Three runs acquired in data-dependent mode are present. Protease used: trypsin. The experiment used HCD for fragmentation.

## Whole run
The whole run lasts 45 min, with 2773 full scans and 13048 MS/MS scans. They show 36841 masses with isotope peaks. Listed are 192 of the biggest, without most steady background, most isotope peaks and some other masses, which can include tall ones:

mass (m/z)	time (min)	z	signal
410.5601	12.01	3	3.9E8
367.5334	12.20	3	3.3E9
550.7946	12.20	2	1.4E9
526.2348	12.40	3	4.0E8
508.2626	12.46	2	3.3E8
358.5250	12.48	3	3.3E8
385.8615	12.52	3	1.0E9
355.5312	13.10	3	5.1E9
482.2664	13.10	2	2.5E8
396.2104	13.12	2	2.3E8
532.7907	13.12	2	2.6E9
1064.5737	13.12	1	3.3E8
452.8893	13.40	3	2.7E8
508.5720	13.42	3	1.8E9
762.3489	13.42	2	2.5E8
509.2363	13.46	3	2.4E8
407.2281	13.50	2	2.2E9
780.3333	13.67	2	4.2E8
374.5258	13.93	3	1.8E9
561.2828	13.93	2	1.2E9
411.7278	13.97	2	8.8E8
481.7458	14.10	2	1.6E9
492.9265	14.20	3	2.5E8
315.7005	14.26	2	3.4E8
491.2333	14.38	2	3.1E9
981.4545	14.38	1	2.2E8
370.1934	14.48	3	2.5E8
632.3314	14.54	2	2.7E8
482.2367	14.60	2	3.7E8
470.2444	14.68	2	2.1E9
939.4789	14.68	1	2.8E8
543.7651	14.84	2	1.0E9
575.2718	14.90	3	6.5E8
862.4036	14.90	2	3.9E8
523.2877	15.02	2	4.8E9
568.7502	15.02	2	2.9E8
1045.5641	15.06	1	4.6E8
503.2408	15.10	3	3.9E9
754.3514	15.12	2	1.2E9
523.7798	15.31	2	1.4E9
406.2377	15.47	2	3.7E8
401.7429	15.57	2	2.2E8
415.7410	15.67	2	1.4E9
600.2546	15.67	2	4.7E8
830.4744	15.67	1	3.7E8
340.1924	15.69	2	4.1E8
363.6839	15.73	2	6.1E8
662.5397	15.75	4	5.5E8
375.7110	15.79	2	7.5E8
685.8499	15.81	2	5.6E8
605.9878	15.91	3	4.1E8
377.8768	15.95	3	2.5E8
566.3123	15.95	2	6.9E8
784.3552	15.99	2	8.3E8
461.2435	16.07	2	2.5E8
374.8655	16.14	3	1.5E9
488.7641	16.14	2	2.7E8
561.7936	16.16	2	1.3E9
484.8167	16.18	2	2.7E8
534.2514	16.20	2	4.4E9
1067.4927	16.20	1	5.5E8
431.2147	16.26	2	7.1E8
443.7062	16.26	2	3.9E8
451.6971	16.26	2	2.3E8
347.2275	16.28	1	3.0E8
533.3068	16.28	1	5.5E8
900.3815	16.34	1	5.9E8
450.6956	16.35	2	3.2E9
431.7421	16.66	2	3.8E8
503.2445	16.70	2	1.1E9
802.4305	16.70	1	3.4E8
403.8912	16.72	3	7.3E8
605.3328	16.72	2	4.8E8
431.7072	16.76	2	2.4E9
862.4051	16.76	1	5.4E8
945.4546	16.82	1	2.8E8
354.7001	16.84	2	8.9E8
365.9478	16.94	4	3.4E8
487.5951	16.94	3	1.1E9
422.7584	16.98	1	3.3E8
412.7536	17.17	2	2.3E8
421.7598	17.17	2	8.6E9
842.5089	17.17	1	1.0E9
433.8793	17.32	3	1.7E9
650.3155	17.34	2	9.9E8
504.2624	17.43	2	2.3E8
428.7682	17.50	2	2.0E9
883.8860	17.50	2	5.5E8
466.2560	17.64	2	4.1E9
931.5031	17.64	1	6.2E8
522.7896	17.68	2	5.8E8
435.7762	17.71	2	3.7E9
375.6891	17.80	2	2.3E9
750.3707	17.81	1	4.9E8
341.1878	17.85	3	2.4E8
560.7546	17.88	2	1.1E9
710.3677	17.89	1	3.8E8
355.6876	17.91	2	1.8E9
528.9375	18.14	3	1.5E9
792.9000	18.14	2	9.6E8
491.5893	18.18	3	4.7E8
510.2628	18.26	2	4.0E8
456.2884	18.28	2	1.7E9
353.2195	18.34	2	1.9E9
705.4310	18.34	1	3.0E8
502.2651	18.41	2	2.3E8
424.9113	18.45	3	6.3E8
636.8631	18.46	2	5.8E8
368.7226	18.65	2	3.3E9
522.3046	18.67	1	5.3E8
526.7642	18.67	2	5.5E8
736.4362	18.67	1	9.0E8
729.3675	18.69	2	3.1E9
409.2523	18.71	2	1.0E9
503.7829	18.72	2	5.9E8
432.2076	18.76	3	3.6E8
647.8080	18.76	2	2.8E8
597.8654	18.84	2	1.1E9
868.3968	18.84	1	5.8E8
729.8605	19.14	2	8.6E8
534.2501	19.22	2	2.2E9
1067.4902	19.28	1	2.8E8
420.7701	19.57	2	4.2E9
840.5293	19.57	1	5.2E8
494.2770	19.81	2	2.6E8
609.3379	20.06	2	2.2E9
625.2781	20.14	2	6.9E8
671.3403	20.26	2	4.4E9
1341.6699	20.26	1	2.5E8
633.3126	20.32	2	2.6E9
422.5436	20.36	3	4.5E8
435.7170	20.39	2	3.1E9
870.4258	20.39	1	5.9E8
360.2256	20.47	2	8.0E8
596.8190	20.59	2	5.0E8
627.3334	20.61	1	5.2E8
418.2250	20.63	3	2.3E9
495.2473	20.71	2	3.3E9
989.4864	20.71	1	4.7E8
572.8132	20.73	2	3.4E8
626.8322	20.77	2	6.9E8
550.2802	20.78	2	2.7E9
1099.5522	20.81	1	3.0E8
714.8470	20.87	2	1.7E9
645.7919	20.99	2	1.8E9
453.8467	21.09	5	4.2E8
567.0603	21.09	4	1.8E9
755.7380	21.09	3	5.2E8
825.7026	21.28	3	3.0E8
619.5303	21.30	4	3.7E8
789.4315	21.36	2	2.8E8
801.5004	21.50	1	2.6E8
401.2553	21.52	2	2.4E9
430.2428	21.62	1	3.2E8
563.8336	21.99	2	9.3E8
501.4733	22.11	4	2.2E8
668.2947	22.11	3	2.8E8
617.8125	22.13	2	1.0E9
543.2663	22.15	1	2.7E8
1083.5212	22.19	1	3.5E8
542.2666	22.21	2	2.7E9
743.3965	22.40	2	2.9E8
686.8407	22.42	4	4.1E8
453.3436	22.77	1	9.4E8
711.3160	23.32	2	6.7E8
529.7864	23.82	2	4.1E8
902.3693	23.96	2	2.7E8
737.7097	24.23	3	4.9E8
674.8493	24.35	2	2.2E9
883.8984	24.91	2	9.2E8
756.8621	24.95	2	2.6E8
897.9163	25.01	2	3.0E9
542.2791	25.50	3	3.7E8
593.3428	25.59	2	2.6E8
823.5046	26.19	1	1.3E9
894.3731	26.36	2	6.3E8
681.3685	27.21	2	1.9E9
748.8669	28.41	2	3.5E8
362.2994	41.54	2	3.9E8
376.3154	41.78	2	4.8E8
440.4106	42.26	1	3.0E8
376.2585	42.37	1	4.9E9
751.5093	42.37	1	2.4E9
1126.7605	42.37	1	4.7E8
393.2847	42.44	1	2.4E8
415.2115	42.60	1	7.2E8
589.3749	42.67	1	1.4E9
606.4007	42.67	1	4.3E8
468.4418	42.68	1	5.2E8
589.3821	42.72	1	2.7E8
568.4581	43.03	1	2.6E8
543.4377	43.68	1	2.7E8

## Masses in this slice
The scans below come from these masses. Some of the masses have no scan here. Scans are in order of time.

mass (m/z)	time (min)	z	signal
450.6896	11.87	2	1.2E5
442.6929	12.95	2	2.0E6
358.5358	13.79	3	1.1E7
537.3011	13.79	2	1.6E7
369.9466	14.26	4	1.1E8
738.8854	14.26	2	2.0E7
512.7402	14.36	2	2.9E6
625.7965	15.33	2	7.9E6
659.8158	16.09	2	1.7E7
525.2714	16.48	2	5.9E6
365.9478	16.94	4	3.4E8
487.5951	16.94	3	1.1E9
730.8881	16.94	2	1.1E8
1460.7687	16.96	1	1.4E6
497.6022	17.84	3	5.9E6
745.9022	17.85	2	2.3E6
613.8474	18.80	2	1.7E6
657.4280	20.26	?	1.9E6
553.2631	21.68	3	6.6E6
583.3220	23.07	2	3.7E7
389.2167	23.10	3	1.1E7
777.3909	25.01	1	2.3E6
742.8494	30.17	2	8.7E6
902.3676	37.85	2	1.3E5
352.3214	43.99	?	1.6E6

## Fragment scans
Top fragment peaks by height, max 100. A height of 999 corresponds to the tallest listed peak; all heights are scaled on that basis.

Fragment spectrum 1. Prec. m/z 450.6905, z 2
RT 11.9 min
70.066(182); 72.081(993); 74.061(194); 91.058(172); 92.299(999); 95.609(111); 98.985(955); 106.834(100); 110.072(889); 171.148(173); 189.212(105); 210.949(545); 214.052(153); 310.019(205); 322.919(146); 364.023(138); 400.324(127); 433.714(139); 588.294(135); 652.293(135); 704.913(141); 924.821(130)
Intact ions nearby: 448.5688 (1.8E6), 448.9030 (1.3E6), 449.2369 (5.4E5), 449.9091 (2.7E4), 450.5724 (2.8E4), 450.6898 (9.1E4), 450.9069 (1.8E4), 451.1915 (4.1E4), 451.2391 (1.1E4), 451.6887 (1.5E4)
Fragment annotation:
652.293 → y5+
588.294 → y5-CH4SO+
74.061 → a1+
Possible identities:
* TM(ox)M(ox)MAQR (prob. 0.35)
* TM(ox)MM(ox)AQR (prob. 0.20)
The fragments leave the site open.

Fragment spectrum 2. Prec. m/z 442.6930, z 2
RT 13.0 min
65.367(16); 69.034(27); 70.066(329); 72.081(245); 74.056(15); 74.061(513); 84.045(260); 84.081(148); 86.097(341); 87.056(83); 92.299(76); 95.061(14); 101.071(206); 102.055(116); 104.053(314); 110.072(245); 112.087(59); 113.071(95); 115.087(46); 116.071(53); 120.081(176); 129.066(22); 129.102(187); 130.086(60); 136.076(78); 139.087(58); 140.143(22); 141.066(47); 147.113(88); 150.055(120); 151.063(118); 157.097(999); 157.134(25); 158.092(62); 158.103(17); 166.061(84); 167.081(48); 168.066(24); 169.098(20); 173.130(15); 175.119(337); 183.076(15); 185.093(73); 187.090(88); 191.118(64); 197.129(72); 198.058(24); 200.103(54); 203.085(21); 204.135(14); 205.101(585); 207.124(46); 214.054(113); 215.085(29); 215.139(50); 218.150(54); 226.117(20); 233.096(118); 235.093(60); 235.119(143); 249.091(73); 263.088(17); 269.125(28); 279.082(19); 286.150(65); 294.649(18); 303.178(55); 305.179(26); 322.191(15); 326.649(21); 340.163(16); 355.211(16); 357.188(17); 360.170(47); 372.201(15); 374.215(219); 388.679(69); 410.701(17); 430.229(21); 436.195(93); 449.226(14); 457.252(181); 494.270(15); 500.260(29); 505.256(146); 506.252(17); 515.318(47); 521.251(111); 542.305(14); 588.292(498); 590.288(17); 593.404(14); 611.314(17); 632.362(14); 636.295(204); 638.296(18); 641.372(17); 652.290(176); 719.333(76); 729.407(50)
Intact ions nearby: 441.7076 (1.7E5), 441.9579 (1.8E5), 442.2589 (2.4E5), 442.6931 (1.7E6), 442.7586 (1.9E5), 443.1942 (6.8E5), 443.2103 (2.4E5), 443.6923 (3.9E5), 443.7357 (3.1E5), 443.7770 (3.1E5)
Fragment annotation:
175.119 → y1+ +R
303.178 → y2+ +Q
374.215 → y3+ +A
505.256 → y4+ +M
652.290 → y5+ +M(ox)
326.649 → y5++
233.096 → b2+ +TM
158.092 → y1-NH3+
286.150 → y2-NH3+
357.188 → y3-NH3+
588.292 → y5-CH4SO+
294.649 → y5-CH4SO++
719.333 → y6-CH4SO+
215.085 → b2-H2O+
74.061 → a1+
205.101 → a2+
84.045 → immonium Q-NH3
101.071 → immonium Q
104.053 → immonium M
112.087 → immonium R-NH3
Possible identities:
* TMM(ox)MAQR (prob. 0.70)
* TMMM(ox)AQR (prob. 0.30)
The fragments leave the site open.

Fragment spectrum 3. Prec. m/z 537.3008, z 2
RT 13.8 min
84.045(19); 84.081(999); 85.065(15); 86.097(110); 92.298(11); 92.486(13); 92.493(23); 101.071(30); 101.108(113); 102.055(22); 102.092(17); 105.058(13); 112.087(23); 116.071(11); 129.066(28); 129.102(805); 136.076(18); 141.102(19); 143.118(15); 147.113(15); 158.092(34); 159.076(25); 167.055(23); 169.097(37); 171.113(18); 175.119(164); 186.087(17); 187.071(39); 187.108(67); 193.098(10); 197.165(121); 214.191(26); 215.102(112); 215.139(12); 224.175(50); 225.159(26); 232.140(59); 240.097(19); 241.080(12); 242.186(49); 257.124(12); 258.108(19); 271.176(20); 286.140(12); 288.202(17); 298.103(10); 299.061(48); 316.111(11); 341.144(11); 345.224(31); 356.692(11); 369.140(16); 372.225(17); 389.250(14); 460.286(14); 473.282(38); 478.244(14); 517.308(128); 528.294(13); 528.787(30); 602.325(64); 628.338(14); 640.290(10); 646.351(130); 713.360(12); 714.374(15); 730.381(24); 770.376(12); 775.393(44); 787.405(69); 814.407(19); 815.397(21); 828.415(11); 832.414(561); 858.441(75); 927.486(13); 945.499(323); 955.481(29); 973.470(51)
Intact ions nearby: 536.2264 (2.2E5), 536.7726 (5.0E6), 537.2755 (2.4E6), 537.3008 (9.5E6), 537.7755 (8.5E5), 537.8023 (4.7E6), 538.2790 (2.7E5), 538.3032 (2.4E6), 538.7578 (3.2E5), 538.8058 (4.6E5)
Fragment annotation:
175.119 → y1+ +R
288.202 → y2+ +L
389.250 → y3+ +T
460.286 → y4+ +A
517.308 → y5+ +G
646.351 → y6+ +E
775.393 → y7+ +E
832.414 → y8+ +G
945.499 → y9+ +L
242.186 → b2+ +KL
158.092 → y1-NH3+
271.176 → y2-NH3+
372.225 → y3-NH3+
628.338 → y6-H2O+
814.407 → y8-H2O+
927.486 → y9-H2O+
224.175 → b2-H2O+
225.159 → b2-NH3+
101.108 → a1+
214.191 → a2+
528.294 → p-H2O++
528.787 → p-NH3++
240.097 → EGA-H2O internal
258.108 → EGA internal
298.103 → GEE-H2O internal
316.111 → GEE internal
84.045 → immonium E-H2O
84.081 → immonium K-NH3
86.097 → immonium L/I
102.055 → immonium E
112.087 → immonium R-NH3
Possible identities:
* KLGEEGATLR (prob. 0.99)
Likely interfering peptide: VDAGQEQLGR (2+, m/z 536.77): b2+ 215.102, y2+ 232.140, b3+ 286.140, y3+ 345.224, y4+ 473.282, y5+ 602.325, y6+ 730.381, y7+ 787.405, y8+ 858.441, y9+ 973.470

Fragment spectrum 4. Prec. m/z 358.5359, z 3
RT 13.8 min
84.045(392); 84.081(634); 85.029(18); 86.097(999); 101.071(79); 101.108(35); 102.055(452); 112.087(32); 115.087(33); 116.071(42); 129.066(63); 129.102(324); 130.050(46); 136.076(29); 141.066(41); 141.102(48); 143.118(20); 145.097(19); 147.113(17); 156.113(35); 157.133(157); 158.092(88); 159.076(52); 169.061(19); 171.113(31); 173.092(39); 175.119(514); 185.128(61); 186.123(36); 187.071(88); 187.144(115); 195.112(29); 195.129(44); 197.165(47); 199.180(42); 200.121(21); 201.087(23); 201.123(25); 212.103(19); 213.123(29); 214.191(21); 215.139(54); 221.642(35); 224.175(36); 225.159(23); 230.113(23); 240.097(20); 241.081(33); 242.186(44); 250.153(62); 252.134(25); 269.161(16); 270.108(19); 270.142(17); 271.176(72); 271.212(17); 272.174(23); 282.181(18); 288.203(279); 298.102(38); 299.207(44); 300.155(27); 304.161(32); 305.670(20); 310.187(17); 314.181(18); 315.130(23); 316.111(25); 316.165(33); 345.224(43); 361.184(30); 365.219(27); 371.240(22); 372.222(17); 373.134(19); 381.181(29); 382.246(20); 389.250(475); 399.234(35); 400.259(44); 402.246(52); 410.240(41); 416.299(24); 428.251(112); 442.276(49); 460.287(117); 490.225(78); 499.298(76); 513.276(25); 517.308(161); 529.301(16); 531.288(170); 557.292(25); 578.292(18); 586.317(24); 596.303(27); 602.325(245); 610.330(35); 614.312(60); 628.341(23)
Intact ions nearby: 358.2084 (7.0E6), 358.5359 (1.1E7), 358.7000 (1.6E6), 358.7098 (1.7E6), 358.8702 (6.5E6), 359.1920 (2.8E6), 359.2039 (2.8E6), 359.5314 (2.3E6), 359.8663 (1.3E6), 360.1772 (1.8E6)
The same neutral mass as scan 3, at another charge and at about the same time. The peaks in common include that scan's b2+, y1+, y2+, y3+, y4+ and y5+.
Fragment annotation:
175.119 → y1+ +R
288.203 → y2+ +L
389.250 → y3+ +T
195.129 → y3++
460.287 → y4+ +A
517.308 → y5+ +G
242.186 → b2+ +KL
299.207 → b3+ +G
428.251 → b4+ +E
557.292 → b5+ +E
614.312 → b6+ +G
158.092 → y1-NH3+
271.176 → y2-NH3+
371.240 → y3-H2O+
372.222 → y3-NH3+
186.123 → y3-H2O++
442.276 → y4-H2O+
221.642 → y4-H2O++
499.298 → y5-H2O+
250.153 → y5-H2O++
628.341 → y6-H2O+
224.175 → b2-H2O+
225.159 → b2-NH3+
282.181 → b3-NH3+
141.102 → b3-H2O++
410.240 → b4-H2O+
270.142 → b5-H2O++
596.303 → b6-H2O+
101.108 → a1+
214.191 → a2+
271.212 → a3+
529.301 → a5+
586.317 → a6+
101.071 → GA-CO internal
129.066 → GA internal
143.118 → LG-CO internal
145.097 → AT-CO internal
159.076 → GE-CO internal
169.061 → GE-H2O internal
171.113 → LG internal
173.092 → AT internal
187.071 → GE internal
187.144 → TL-CO internal
212.103 → GAT-H2O internal
215.139 → TL internal
230.113 → GAT internal
298.102 → GEE-H2O internal
300.155 → LGE internal
316.111 → GEE internal
373.134 → GEEG internal
84.045 → immonium E-H2O
84.081 → immonium K-NH3
86.097 → immonium L/I
102.055 → immonium E
112.087 → immonium R-NH3
Possible identities:
* KLGEEGATLR (prob. 0.99)

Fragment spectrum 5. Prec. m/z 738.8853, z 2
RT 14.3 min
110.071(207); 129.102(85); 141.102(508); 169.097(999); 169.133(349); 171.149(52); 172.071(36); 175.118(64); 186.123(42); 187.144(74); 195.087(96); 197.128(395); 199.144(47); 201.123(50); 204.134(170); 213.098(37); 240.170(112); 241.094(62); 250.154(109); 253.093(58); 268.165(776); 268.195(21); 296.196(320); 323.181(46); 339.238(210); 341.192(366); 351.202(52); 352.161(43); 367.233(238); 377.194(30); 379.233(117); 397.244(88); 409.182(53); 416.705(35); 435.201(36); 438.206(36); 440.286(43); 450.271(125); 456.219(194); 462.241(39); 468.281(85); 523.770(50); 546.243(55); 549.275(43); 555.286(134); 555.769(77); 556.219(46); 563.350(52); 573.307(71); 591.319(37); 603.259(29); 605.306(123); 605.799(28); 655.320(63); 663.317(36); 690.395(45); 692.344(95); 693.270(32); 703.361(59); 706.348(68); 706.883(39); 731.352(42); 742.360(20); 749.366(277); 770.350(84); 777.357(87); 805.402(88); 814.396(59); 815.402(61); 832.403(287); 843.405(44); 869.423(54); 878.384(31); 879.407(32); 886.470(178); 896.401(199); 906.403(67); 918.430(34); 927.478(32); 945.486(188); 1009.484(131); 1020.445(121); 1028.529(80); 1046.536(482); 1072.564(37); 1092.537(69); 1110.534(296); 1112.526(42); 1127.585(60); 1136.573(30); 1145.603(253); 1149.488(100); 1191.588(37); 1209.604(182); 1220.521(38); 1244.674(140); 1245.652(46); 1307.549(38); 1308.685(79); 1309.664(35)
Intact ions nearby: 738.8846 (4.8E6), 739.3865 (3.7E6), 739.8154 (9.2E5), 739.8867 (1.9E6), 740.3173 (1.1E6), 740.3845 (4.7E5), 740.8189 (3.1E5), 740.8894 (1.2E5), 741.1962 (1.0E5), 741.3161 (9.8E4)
Fragment annotation:
204.134 → y2+ +GK
341.192 → y3+ +H
456.219 → y4+ +D
555.286 → y5+ +V
692.344 → y6+ +H
749.366 → y7+ +G
896.401 → y8+ +M(ox)
1009.484 → y9+ +I
1110.534 → y10+ +T
555.769 → y10++
1209.604 → y11+ +V
605.306 → y11++
703.361 → y13++ +PV
169.097 → b2+ +AP
268.165 → b3+ +V
367.233 → b4+ +V
468.281 → b5+ +T
1136.573 → b11+
129.102 → y1-H2O+
186.123 → y2-H2O+
323.181 → y3-H2O+
438.206 → y4-H2O+
731.352 → y7-H2O+
832.403 → y8-CH4SO+
878.384 → y8-H2O+
945.486 → y9-CH4SO+
1046.536 → y10-CH4SO+
523.770 → y10-CH4SO++
1145.603 → y11-CH4SO+
1191.588 → y11-H2O+
573.307 → y11-CH4SO++
1244.674 → y12-CH4SO+
250.154 → b3-H2O+
450.271 → b5-H2O+
563.350 → b6-H2O+
141.102 → a2+
240.170 → a3+
339.238 → a4+
440.286 → a5+
706.883 → p-CH4SO++
169.133 → PV-CO internal
171.149 → VV-CO internal
195.087 → GH internal
197.128 → PV internal
199.144 → VV internal
201.123 → VT internal
253.093 → DH internal
296.196 → PVV internal
352.161 → HVD internal
397.244 → PVVT internal
409.182 → GHVD internal
110.071 → immonium H
Possible identities:
* APVVTIM(ox)GHVDHGK (prob. 0.99)

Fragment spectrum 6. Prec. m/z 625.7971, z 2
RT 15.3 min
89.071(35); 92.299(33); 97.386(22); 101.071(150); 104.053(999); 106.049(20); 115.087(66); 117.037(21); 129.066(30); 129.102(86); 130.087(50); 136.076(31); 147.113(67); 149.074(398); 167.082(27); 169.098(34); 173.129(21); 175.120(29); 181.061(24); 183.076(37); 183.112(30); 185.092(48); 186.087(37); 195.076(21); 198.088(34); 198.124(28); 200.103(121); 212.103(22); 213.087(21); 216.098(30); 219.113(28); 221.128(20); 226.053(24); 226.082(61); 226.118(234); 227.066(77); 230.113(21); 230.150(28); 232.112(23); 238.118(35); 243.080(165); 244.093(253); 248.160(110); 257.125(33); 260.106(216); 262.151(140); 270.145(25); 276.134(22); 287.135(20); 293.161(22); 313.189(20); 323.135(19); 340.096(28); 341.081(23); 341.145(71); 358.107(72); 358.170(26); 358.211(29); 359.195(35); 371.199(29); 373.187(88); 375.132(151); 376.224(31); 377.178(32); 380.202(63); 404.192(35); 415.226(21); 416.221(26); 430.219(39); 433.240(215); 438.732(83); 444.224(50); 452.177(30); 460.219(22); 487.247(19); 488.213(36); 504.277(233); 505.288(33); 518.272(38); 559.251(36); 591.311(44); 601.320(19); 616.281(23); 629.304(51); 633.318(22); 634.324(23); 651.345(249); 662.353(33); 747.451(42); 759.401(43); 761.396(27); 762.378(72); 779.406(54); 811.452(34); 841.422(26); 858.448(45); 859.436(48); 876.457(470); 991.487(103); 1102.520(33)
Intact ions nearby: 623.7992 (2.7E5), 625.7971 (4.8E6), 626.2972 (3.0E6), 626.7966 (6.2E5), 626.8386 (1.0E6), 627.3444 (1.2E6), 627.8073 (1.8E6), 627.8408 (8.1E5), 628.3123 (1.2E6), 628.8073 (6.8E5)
Fragment annotation:
147.113 → y1+ +K
248.160 → y2+ +T
433.240 → y4+ +GQ
504.277 → y5+ +A
651.345 → y6+ +F
779.406 → y7+ +Q
876.457 → y8+ +P
438.732 → y8++
991.487 → y9+ +D
260.106 → b2+ +MQ
375.132 → b3+ +D
129.102 → y1-H2O+
130.087 → y1-NH3+
230.150 → y2-H2O+
358.211 → y3-H2O+
359.195 → y3-NH3+
415.226 → y4-H2O+
487.247 → y5-NH3+
634.324 → y6-NH3+
761.396 → y7-H2O+
762.378 → y7-NH3+
858.448 → y8-H2O+
859.436 → y8-NH3+
430.219 → y8-NH3++
1102.520 → y10-NH3+
243.080 → b2-NH3+
358.107 → b3-NH3+
232.112 → a2+
129.066 → AG internal
185.092 → DP-CO internal
186.087 → GQ internal
198.124 → PQ-CO internal
212.103 → QT-H2O internal
213.087 → DP internal
216.098 → QD-CO internal
219.113 → FA internal
226.118 → PQ internal
230.113 → QT internal
244.093 → QD internal
257.125 → AGQ internal
276.134 → QF internal
287.135 → GQT internal
341.145 → QDP internal
358.170 → AGQT internal
373.187 → PQF internal
404.192 → QFAG internal
444.224 → PQFA internal
488.213 → DPQF internal
629.304 → PQFAGQ internal
101.071 → immonium Q
104.053 → immonium M
Possible identities:
* MQDPQFAGQTK (prob. 0.99)

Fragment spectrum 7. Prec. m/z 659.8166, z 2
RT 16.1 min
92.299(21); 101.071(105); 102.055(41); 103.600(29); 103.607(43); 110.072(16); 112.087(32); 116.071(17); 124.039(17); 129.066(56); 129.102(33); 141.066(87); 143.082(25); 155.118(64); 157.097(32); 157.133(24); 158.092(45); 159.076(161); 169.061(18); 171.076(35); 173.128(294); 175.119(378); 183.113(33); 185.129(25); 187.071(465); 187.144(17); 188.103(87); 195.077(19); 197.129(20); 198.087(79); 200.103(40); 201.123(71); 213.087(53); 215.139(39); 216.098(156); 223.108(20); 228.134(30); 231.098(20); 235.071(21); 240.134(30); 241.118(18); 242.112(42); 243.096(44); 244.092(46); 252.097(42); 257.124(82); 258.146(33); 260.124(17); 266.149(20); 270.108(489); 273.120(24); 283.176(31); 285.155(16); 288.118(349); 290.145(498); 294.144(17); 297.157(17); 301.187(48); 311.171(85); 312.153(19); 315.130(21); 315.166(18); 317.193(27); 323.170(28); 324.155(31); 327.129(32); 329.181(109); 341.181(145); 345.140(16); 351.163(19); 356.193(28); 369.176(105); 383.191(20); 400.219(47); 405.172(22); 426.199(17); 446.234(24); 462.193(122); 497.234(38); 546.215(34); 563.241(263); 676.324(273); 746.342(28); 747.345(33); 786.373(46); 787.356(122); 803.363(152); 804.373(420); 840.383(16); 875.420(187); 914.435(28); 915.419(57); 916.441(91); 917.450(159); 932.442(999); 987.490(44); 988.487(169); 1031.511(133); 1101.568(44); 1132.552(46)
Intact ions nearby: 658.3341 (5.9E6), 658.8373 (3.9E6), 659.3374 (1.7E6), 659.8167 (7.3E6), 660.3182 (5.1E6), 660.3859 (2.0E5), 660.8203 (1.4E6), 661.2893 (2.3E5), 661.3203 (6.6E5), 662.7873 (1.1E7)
Fragment annotation:
175.119 → y1+ +R
290.145 → y2+ +D
405.172 → y3+ +D
462.193 → y4+ +G
563.241 → y5+ +T
676.324 → y6+ +L
875.420 → y8+ +AQ
932.442 → y9+ +G
1031.511 → y10+ +V
1132.552 → y11+ +T
187.071 → b2+ +GE
288.118 → b3+ +T
158.092 → y1-NH3+
273.120 → y2-NH3+
546.215 → y5-NH3+
786.373 → y7-H2O+
787.356 → y7-NH3+
914.435 → y9-H2O+
915.419 → y9-NH3+
169.061 → b2-H2O+
270.108 → b3-H2O+
369.176 → b4-H2O+
426.199 → b5-H2O+
497.234 → b6-H2O+
159.076 → a2+
260.124 → a3+
129.066 → GA internal
129.102 → VG-CO internal
157.097 → VG internal
173.128 → TV-CO internal
183.113 → TV-H2O internal
187.144 → LT-CO internal
197.129 → LT-H2O internal
200.103 → AQ internal
201.123 → TV internal
213.087 → ET-H2O internal
215.139 → LT internal
228.134 → VGA internal
231.098 → ET internal
240.134 → TVG-H2O internal
257.124 → GAQ internal
258.146 → TVG internal
329.181 → TVGA internal
356.193 → VGAQ internal
400.219 → QLTG internal
101.071 → immonium Q
102.055 → immonium E
112.087 → immonium R-NH3
Possible identities:
* GETVGAQLTGDDR (prob. 0.99)

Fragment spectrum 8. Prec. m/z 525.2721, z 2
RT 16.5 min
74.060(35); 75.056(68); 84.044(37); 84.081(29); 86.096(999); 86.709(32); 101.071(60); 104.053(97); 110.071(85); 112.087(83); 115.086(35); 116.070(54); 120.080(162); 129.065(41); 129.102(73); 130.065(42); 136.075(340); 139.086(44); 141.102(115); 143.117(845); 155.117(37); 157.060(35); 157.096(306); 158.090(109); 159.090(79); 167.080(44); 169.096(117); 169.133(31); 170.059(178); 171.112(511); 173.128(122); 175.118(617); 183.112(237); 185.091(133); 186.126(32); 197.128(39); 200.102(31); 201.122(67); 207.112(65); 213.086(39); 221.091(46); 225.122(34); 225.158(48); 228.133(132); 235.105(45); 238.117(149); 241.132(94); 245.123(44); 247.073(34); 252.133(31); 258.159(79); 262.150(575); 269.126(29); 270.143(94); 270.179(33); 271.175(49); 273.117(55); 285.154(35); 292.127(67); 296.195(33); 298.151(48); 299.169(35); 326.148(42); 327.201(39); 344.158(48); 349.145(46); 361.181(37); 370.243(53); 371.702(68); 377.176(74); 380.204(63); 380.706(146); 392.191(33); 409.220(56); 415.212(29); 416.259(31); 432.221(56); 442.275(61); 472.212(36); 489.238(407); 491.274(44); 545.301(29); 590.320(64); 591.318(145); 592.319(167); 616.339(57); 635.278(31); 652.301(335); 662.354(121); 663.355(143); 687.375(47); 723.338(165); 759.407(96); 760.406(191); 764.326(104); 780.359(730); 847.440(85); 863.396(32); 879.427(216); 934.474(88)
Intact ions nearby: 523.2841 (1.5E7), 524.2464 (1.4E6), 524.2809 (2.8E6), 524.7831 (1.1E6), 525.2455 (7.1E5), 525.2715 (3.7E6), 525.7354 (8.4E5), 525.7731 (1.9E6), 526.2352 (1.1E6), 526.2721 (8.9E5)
Fragment annotation:
175.118 → y1+ +R
361.181 → y3+ +AD
432.221 → y4+ +A
489.238 → y5+ +G
245.123 → y5++
652.301 → y6+ +Y
723.338 → y7+ +A
780.359 → y8+ +G
879.427 → y9+ +V
171.112 → b2+ +GI
270.179 → b3+ +V
327.201 → b4+ +G
158.090 → y1-NH3+
273.117 → y2-NH3+
344.158 → y3-NH3+
472.212 → y5-NH3+
635.278 → y6-NH3+
143.117 → a2+
101.071 → GA-CO internal
129.065 → GA internal
129.102 → VG-CO internal
157.096 → VG internal
200.102 → GAA internal
207.112 → AY-CO internal
221.091 → YG internal
228.133 → VGA internal
235.105 → AY internal
292.127 → GAY internal
86.096 → immonium L/I
112.087 → immonium R-NH3
136.075 → immonium Y
Possible identities:
* GIVGAYGAADR (prob. 0.99)

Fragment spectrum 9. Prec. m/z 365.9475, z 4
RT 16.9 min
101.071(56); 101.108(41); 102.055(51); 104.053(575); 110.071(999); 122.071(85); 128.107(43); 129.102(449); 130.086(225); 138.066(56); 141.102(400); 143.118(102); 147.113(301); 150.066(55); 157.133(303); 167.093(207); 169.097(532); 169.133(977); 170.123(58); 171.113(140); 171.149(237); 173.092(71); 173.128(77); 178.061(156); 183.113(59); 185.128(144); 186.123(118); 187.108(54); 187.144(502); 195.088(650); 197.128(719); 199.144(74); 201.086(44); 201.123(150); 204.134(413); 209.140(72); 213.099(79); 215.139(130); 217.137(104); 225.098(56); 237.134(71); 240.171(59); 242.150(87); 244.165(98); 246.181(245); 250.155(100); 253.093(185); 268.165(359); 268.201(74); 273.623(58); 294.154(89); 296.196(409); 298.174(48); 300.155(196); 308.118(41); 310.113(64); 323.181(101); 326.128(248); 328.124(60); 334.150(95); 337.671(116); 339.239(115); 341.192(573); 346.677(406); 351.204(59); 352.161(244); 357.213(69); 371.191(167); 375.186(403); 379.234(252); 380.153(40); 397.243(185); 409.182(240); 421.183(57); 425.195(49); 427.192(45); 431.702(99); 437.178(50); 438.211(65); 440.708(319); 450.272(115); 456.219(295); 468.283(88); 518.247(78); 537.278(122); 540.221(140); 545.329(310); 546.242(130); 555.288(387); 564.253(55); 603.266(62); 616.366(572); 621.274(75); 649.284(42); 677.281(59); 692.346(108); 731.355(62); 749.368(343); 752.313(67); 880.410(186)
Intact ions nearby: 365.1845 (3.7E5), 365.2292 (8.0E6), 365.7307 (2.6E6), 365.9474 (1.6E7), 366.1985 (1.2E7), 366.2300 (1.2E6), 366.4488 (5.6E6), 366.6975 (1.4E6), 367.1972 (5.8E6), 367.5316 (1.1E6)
Relative to scan 5, this peptide measures about 16.00 Da lighter. Shared peaks include that scan's b3+, b5+, y2+, y3+, y4+, y5+, y6+ and y7+. Shifted by that mass: that scan's y8+ to 880.410.
Fragment annotation:
147.113 → y1+ +K
204.134 → y2+ +G
341.192 → y3+ +H
456.219 → y4+ +D
555.288 → y5+ +V
692.346 → y6+ +H
346.677 → y6++
749.368 → y7+ +G
375.186 → y7++
880.410 → y8+ +M
440.708 → y8++
169.097 → b2+ +AP
268.165 → b3+ +V
468.283 → b5+ +VT
129.102 → y1-H2O+
130.086 → y1-NH3+
186.123 → y2-H2O+
187.108 → y2-NH3+
323.181 → y3-H2O+
438.211 → y4-H2O+
537.278 → y5-H2O+
337.671 → y6-H2O++
731.355 → y7-H2O+
431.702 → y8-H2O++
250.155 → b3-H2O+
450.272 → b5-H2O+
141.102 → a2+
240.171 → a3+
167.093 → GH-CO internal
169.133 → PV-CO internal
171.149 → VV-CO internal
173.128 → VT-CO internal
183.113 → VT-H2O internal
187.144 → TI-CO internal
195.088 → GH internal
197.128 → PV internal
199.144 → VV internal
201.123 → VT internal
209.140 → HV-CO internal
215.139 → TI internal
225.098 → DH-CO internal
237.134 → HV internal
253.093 → DH internal
294.154 → GHV internal
296.196 → PVV internal
310.113 → DHG internal
326.128 → MGH internal
352.161 → HVD internal
397.243 → PVVT internal
409.182 → GHVD internal
425.195 → MGHV internal
101.108 → immonium K
104.053 → immonium M
110.071 → immonium H
Possible identities:
* APVVTIMGHVDHGK (prob. 0.99)

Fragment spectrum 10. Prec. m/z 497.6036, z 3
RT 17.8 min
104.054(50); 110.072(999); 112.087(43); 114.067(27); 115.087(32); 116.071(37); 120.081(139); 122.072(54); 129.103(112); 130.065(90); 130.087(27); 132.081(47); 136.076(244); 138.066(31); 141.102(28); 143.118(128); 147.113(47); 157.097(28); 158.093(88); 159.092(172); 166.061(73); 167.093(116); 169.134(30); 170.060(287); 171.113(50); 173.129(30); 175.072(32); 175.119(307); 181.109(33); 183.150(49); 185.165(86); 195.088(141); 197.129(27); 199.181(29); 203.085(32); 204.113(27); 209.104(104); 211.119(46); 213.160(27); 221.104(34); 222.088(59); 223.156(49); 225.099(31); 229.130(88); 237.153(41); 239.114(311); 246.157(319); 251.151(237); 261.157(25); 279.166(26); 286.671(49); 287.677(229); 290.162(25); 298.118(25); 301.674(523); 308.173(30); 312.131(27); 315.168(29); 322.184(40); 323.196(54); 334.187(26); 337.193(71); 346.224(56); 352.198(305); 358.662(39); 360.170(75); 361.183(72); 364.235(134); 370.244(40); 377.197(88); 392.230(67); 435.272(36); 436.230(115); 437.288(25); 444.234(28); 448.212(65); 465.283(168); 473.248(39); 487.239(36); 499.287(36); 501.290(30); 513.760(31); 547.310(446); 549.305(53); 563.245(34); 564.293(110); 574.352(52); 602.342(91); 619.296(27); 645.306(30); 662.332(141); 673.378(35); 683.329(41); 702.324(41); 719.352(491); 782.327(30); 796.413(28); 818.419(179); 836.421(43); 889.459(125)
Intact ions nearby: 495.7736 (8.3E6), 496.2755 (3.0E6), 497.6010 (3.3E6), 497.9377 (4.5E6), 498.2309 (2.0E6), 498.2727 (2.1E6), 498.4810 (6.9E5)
Fragment annotation:
175.119 → y1+ +R
246.157 → y2+ +A
377.197 → y3+ +M
662.332 → y6+ +N(deam)GI
719.352 → y7+ +G
818.419 → y8+ +V
889.459 → y9+ +A
513.760 → y10++ +H
239.114 → b2+ +TH
352.198 → b3+ +L
465.283 → b4+ +L
602.342 → b5+ +H
301.674 → b5++
673.378 → b6+ +A
337.193 → b6++
158.093 → y1-NH3+
229.130 → y2-NH3+
360.170 → y3-NH3+
645.306 → y6-NH3+
702.324 → y7-NH3+
221.104 → b2-H2O+
334.187 → b3-H2O+
211.119 → a2+
437.288 → a4+
129.103 → VG-CO internal
143.118 → AV-CO internal
157.097 → VG internal
171.113 → AV internal
181.109 → HA-CO internal
203.085 → MA internal
209.104 → HA internal
223.156 → HL-CO internal
251.151 → HL internal
308.173 → HAV internal
364.235 → HLL internal
435.272 → LLHA internal
104.054 → immonium M
110.072 → immonium H
112.087 → immonium R-NH3
Possible identities:
* THLLHAVGN(deam)GIMAR (prob. 0.99)

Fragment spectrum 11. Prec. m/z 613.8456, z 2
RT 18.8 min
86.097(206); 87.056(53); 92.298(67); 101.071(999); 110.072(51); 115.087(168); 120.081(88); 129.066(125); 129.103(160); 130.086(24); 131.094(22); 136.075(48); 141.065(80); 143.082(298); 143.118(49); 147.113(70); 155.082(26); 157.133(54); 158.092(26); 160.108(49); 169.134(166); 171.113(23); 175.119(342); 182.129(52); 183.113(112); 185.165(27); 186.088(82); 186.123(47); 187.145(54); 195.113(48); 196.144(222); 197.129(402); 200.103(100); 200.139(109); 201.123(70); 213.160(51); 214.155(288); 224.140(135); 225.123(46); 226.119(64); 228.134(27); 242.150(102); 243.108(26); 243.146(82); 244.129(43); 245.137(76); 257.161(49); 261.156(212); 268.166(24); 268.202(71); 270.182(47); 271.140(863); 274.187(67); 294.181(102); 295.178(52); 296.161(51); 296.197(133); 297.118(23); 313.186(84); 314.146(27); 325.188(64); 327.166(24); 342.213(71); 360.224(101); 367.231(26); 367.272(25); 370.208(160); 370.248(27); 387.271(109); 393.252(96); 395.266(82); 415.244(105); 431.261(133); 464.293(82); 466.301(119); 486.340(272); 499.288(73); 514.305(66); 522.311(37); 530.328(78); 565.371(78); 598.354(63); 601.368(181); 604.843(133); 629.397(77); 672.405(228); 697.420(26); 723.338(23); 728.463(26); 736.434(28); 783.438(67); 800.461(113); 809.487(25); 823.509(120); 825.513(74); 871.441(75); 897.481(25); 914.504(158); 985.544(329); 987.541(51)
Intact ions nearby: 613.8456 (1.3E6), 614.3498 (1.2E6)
Fragment annotation:
175.119 → y1+ +R
274.187 → y2+ +V
387.271 → y3+ +L
486.340 → y4+ +V
601.368 → y5+ +D
672.405 → y6+ +A
800.461 → y7+ +Q
914.504 → y8+ +N
985.544 → y9+ +A
242.150 → b2+ +QL
313.186 → b3+ +A
158.092 → y1-NH3+
257.161 → y2-NH3+
370.248 → y3-NH3+
783.438 → y7-NH3+
897.481 → y8-NH3+
224.140 → b2-H2O+
225.123 → b2-NH3+
295.178 → b3-H2O+
296.161 → b3-NH3+
723.338 → b7-H2O+
101.071 → a1+
214.155 → a2+
604.843 → p-H2O++
314.146 → ANQ internal
86.097 → immonium L/I
87.056 → immonium N
Possible identities:
* QLANQADVLVR (prob. 0.99)

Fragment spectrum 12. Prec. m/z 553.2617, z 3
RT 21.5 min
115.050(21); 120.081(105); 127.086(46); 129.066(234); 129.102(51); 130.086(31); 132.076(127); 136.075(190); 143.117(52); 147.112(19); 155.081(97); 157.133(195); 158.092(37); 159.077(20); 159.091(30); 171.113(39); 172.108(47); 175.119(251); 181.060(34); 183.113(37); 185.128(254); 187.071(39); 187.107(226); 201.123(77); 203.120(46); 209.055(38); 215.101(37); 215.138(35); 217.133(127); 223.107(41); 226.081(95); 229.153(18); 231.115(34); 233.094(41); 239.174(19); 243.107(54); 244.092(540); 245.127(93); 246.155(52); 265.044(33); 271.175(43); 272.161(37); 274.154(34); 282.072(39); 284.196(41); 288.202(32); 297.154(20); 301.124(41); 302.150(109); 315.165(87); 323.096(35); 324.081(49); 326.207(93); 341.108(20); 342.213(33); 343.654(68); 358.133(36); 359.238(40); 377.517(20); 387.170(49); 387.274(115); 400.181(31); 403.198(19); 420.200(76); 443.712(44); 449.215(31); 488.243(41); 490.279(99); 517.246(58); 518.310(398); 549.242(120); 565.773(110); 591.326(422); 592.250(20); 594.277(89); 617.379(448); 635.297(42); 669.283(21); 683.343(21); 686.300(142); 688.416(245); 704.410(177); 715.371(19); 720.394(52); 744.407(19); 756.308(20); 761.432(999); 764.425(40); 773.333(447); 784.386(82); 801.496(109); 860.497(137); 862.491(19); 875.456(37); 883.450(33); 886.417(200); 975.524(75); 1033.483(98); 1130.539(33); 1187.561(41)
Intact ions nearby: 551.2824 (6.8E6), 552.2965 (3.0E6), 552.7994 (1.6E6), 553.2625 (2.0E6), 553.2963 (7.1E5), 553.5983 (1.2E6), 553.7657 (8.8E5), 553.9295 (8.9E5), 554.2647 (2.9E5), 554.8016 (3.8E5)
Fragment annotation:
175.119 → y1+ +R
420.200 → y3+ +MN
549.242 → y4+ +E
686.300 → y5+ +H
343.654 → y5++
773.333 → y6+ +S
387.170 → y6++
886.417 → y7+ +I
443.712 → y7++
1033.483 → y8+ +F
517.246 → y8++
1130.539 → y9+ +P
565.773 → y9++
1187.561 → y10+ +G
594.277 → y10++
243.107 → b2+ +NQ
358.133 → b3+ +D
158.092 → y1-NH3+
756.308 → y6-NH3+
226.081 → b2-NH3+
341.108 → b3-NH3+
302.150 → GPF internal
120.081 → immonium F
Possible identities:
* NQDLGPFISHEMNR (prob. 0.99)
Likely interfering peptide: GADVGITMIAR (2+, m/z 552.30): b2+ 129.066, b3+ 244.092, y2+ 246.155, y3+ 359.238, b5+ 400.181, y4+ 490.279, y5+ 591.326, y6+ 704.410, y7+ 761.432, y8+ 860.497, y9+ 975.524

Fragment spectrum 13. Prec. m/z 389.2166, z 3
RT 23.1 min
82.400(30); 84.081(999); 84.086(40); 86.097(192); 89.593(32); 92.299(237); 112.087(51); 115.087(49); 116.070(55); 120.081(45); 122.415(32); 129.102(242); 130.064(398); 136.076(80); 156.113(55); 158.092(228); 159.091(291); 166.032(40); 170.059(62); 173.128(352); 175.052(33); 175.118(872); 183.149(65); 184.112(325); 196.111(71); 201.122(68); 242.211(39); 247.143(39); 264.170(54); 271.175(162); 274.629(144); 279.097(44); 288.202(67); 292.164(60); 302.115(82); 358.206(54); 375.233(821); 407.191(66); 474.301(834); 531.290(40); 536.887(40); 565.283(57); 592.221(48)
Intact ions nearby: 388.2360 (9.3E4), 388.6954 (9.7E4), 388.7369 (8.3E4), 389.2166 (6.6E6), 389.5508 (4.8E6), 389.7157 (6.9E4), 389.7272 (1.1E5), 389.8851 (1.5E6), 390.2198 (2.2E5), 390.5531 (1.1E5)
Fragment annotation:
175.118 → y1+ +R
288.202 → y2+ +L
375.233 → y3+ +S
474.301 → y4+ +V
292.164 → b2+ +KY
407.191 → b3+ +D
158.092 → y1-NH3+
271.175 → y2-NH3+
358.206 → y3-NH3+
264.170 → a2+
173.128 → SL-CO internal
201.122 → SL internal
279.097 → YD internal
302.115 → DW internal
84.081 → immonium K-NH3
86.097 → immonium L/I
112.087 → immonium R-NH3
136.076 → immonium Y
159.091 → immonium W
Possible identities:
* KYDWVVSLR (prob. 0.99)

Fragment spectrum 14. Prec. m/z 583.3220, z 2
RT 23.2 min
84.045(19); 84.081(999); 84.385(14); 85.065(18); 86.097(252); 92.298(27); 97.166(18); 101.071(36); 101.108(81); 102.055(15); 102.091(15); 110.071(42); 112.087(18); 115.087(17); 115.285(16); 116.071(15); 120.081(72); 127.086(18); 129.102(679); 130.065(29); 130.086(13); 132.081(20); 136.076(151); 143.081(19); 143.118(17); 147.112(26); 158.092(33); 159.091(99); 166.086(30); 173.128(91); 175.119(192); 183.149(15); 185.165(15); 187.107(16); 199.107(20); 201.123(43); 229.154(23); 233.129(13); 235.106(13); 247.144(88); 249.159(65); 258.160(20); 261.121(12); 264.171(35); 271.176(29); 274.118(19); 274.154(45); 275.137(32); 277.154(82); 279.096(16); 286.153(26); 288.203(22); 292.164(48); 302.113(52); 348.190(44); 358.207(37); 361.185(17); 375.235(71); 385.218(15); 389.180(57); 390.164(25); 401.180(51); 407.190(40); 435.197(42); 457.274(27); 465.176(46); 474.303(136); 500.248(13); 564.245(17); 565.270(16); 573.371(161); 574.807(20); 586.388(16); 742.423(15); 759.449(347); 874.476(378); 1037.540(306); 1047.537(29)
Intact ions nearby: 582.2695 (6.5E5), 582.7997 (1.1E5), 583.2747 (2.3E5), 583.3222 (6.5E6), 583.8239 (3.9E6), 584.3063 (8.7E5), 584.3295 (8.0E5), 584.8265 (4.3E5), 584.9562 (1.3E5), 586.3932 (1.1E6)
The same neutral mass as scan 13, in a different charge state and at about the same time. Recurring here: that scan's b2+, b3+, y1+, y2+, y3+ and y4+.
Fragment annotation:
175.119 → y1+ +R
288.203 → y2+ +L
375.235 → y3+ +S
474.303 → y4+ +V
573.371 → y5+ +V
759.449 → y6+ +W
874.476 → y7+ +D
1037.540 → y8+ +Y
292.164 → b2+ +KY
407.190 → b3+ +D
158.092 → y1-NH3+
271.176 → y2-NH3+
358.207 → y3-NH3+
457.274 → y4-NH3+
742.423 → y6-NH3+
274.154 → b2-H2O+
275.137 → b2-NH3+
389.180 → b3-H2O+
390.164 → b3-NH3+
101.108 → a1+
264.171 → a2+
574.807 → p-NH3++
173.128 → SL-CO internal
187.107 → VS internal
201.123 → SL internal
258.160 → WV-CO internal
274.118 → DW-CO internal
279.096 → YD internal
286.153 → WV internal
302.113 → DW internal
401.180 → DWV internal
465.176 → YDW internal
500.248 → DWVV internal
564.245 → YDWV internal
84.081 → immonium K-NH3
86.097 → immonium L/I
112.087 → immonium R-NH3
136.076 → immonium Y
159.091 → immonium W
Possible identities:
* KYDWVVSLR (prob. 0.99)

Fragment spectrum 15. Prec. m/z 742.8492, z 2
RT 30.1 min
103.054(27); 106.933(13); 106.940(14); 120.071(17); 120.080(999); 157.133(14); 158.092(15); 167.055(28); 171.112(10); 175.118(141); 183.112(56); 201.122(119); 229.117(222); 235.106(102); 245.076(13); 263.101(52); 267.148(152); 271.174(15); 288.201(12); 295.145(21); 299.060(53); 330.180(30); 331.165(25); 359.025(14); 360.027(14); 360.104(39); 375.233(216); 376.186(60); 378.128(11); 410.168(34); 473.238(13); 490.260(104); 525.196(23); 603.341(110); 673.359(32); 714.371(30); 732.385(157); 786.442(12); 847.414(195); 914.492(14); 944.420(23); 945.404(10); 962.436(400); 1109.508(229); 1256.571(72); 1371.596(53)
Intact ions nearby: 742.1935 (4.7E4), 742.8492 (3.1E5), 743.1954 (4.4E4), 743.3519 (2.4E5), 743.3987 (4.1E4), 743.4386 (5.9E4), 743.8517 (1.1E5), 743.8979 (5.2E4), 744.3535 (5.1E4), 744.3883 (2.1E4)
Fragment annotation:
175.118 → y1+ +R
288.201 → y2+ +L
375.233 → y3+ +S
490.260 → y4+ +D
603.341 → y5+ +I
732.385 → y6+ +E
847.414 → y7+ +D
962.436 → y8+ +D
1109.508 → y9+ +F
1256.571 → y10+ +F
1371.596 → y11+ +D
229.117 → b2+ +LD
376.186 → b3+ +F
158.092 → y1-NH3+
271.174 → y2-NH3+
473.238 → y4-NH3+
714.371 → y6-H2O+
944.420 → y8-H2O+
945.404 → y8-NH3+
201.122 → a2+
235.106 → DF-CO internal
245.076 → DE internal
263.101 → DF internal
267.148 → FF-CO internal
295.145 → FF internal
360.104 → DDE internal
378.128 → FDD internal
410.168 → DFF internal
525.196 → DFFD internal
120.080 → immonium F
Possible identities:
* LDFFDDEIDSLR (prob. 0.99)

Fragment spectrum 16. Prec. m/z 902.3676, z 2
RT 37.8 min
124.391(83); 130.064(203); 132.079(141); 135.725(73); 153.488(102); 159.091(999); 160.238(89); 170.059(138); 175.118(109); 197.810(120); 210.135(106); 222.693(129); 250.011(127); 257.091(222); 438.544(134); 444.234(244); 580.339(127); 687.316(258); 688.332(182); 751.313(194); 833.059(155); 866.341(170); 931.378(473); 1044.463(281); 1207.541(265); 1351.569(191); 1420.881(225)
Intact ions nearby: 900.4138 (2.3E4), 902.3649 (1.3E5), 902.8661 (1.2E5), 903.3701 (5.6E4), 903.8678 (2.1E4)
Fragment annotation: -
Possible identities: not identified

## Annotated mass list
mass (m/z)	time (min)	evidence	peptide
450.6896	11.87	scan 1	TM(ox)M(ox)MAQR (only a guess)
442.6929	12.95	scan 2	TMM(ox)MAQR (site uncertain)
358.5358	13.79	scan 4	KLGEEGATLR
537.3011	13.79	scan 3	KLGEEGATLR
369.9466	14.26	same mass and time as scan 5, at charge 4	APVVTIM(ox)GHVDHGK
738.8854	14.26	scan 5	APVVTIM(ox)GHVDHGK
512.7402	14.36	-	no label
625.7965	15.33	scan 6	MQDPQFAGQTK
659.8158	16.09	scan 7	GETVGAQLTGDDR
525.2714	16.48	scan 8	GIVGAYGAADR
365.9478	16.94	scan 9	APVVTIMGHVDHGK
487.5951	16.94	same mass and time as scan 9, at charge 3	APVVTIMGHVDHGK
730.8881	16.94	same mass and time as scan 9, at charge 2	APVVTIMGHVDHGK
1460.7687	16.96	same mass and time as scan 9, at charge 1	APVVTIMGHVDHGK
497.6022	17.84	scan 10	THLLHAVGN(deam)GIMAR
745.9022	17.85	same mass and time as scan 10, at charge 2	THLLHAVGN(deam)GIMAR
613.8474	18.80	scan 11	QLANQADVLVR
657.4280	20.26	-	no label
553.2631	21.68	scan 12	NQDLGPFISHEMNR
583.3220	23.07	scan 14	KYDWVVSLR
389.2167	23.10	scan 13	KYDWVVSLR
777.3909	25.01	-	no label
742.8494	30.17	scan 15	LDFFDDEIDSLR
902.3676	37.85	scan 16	no label
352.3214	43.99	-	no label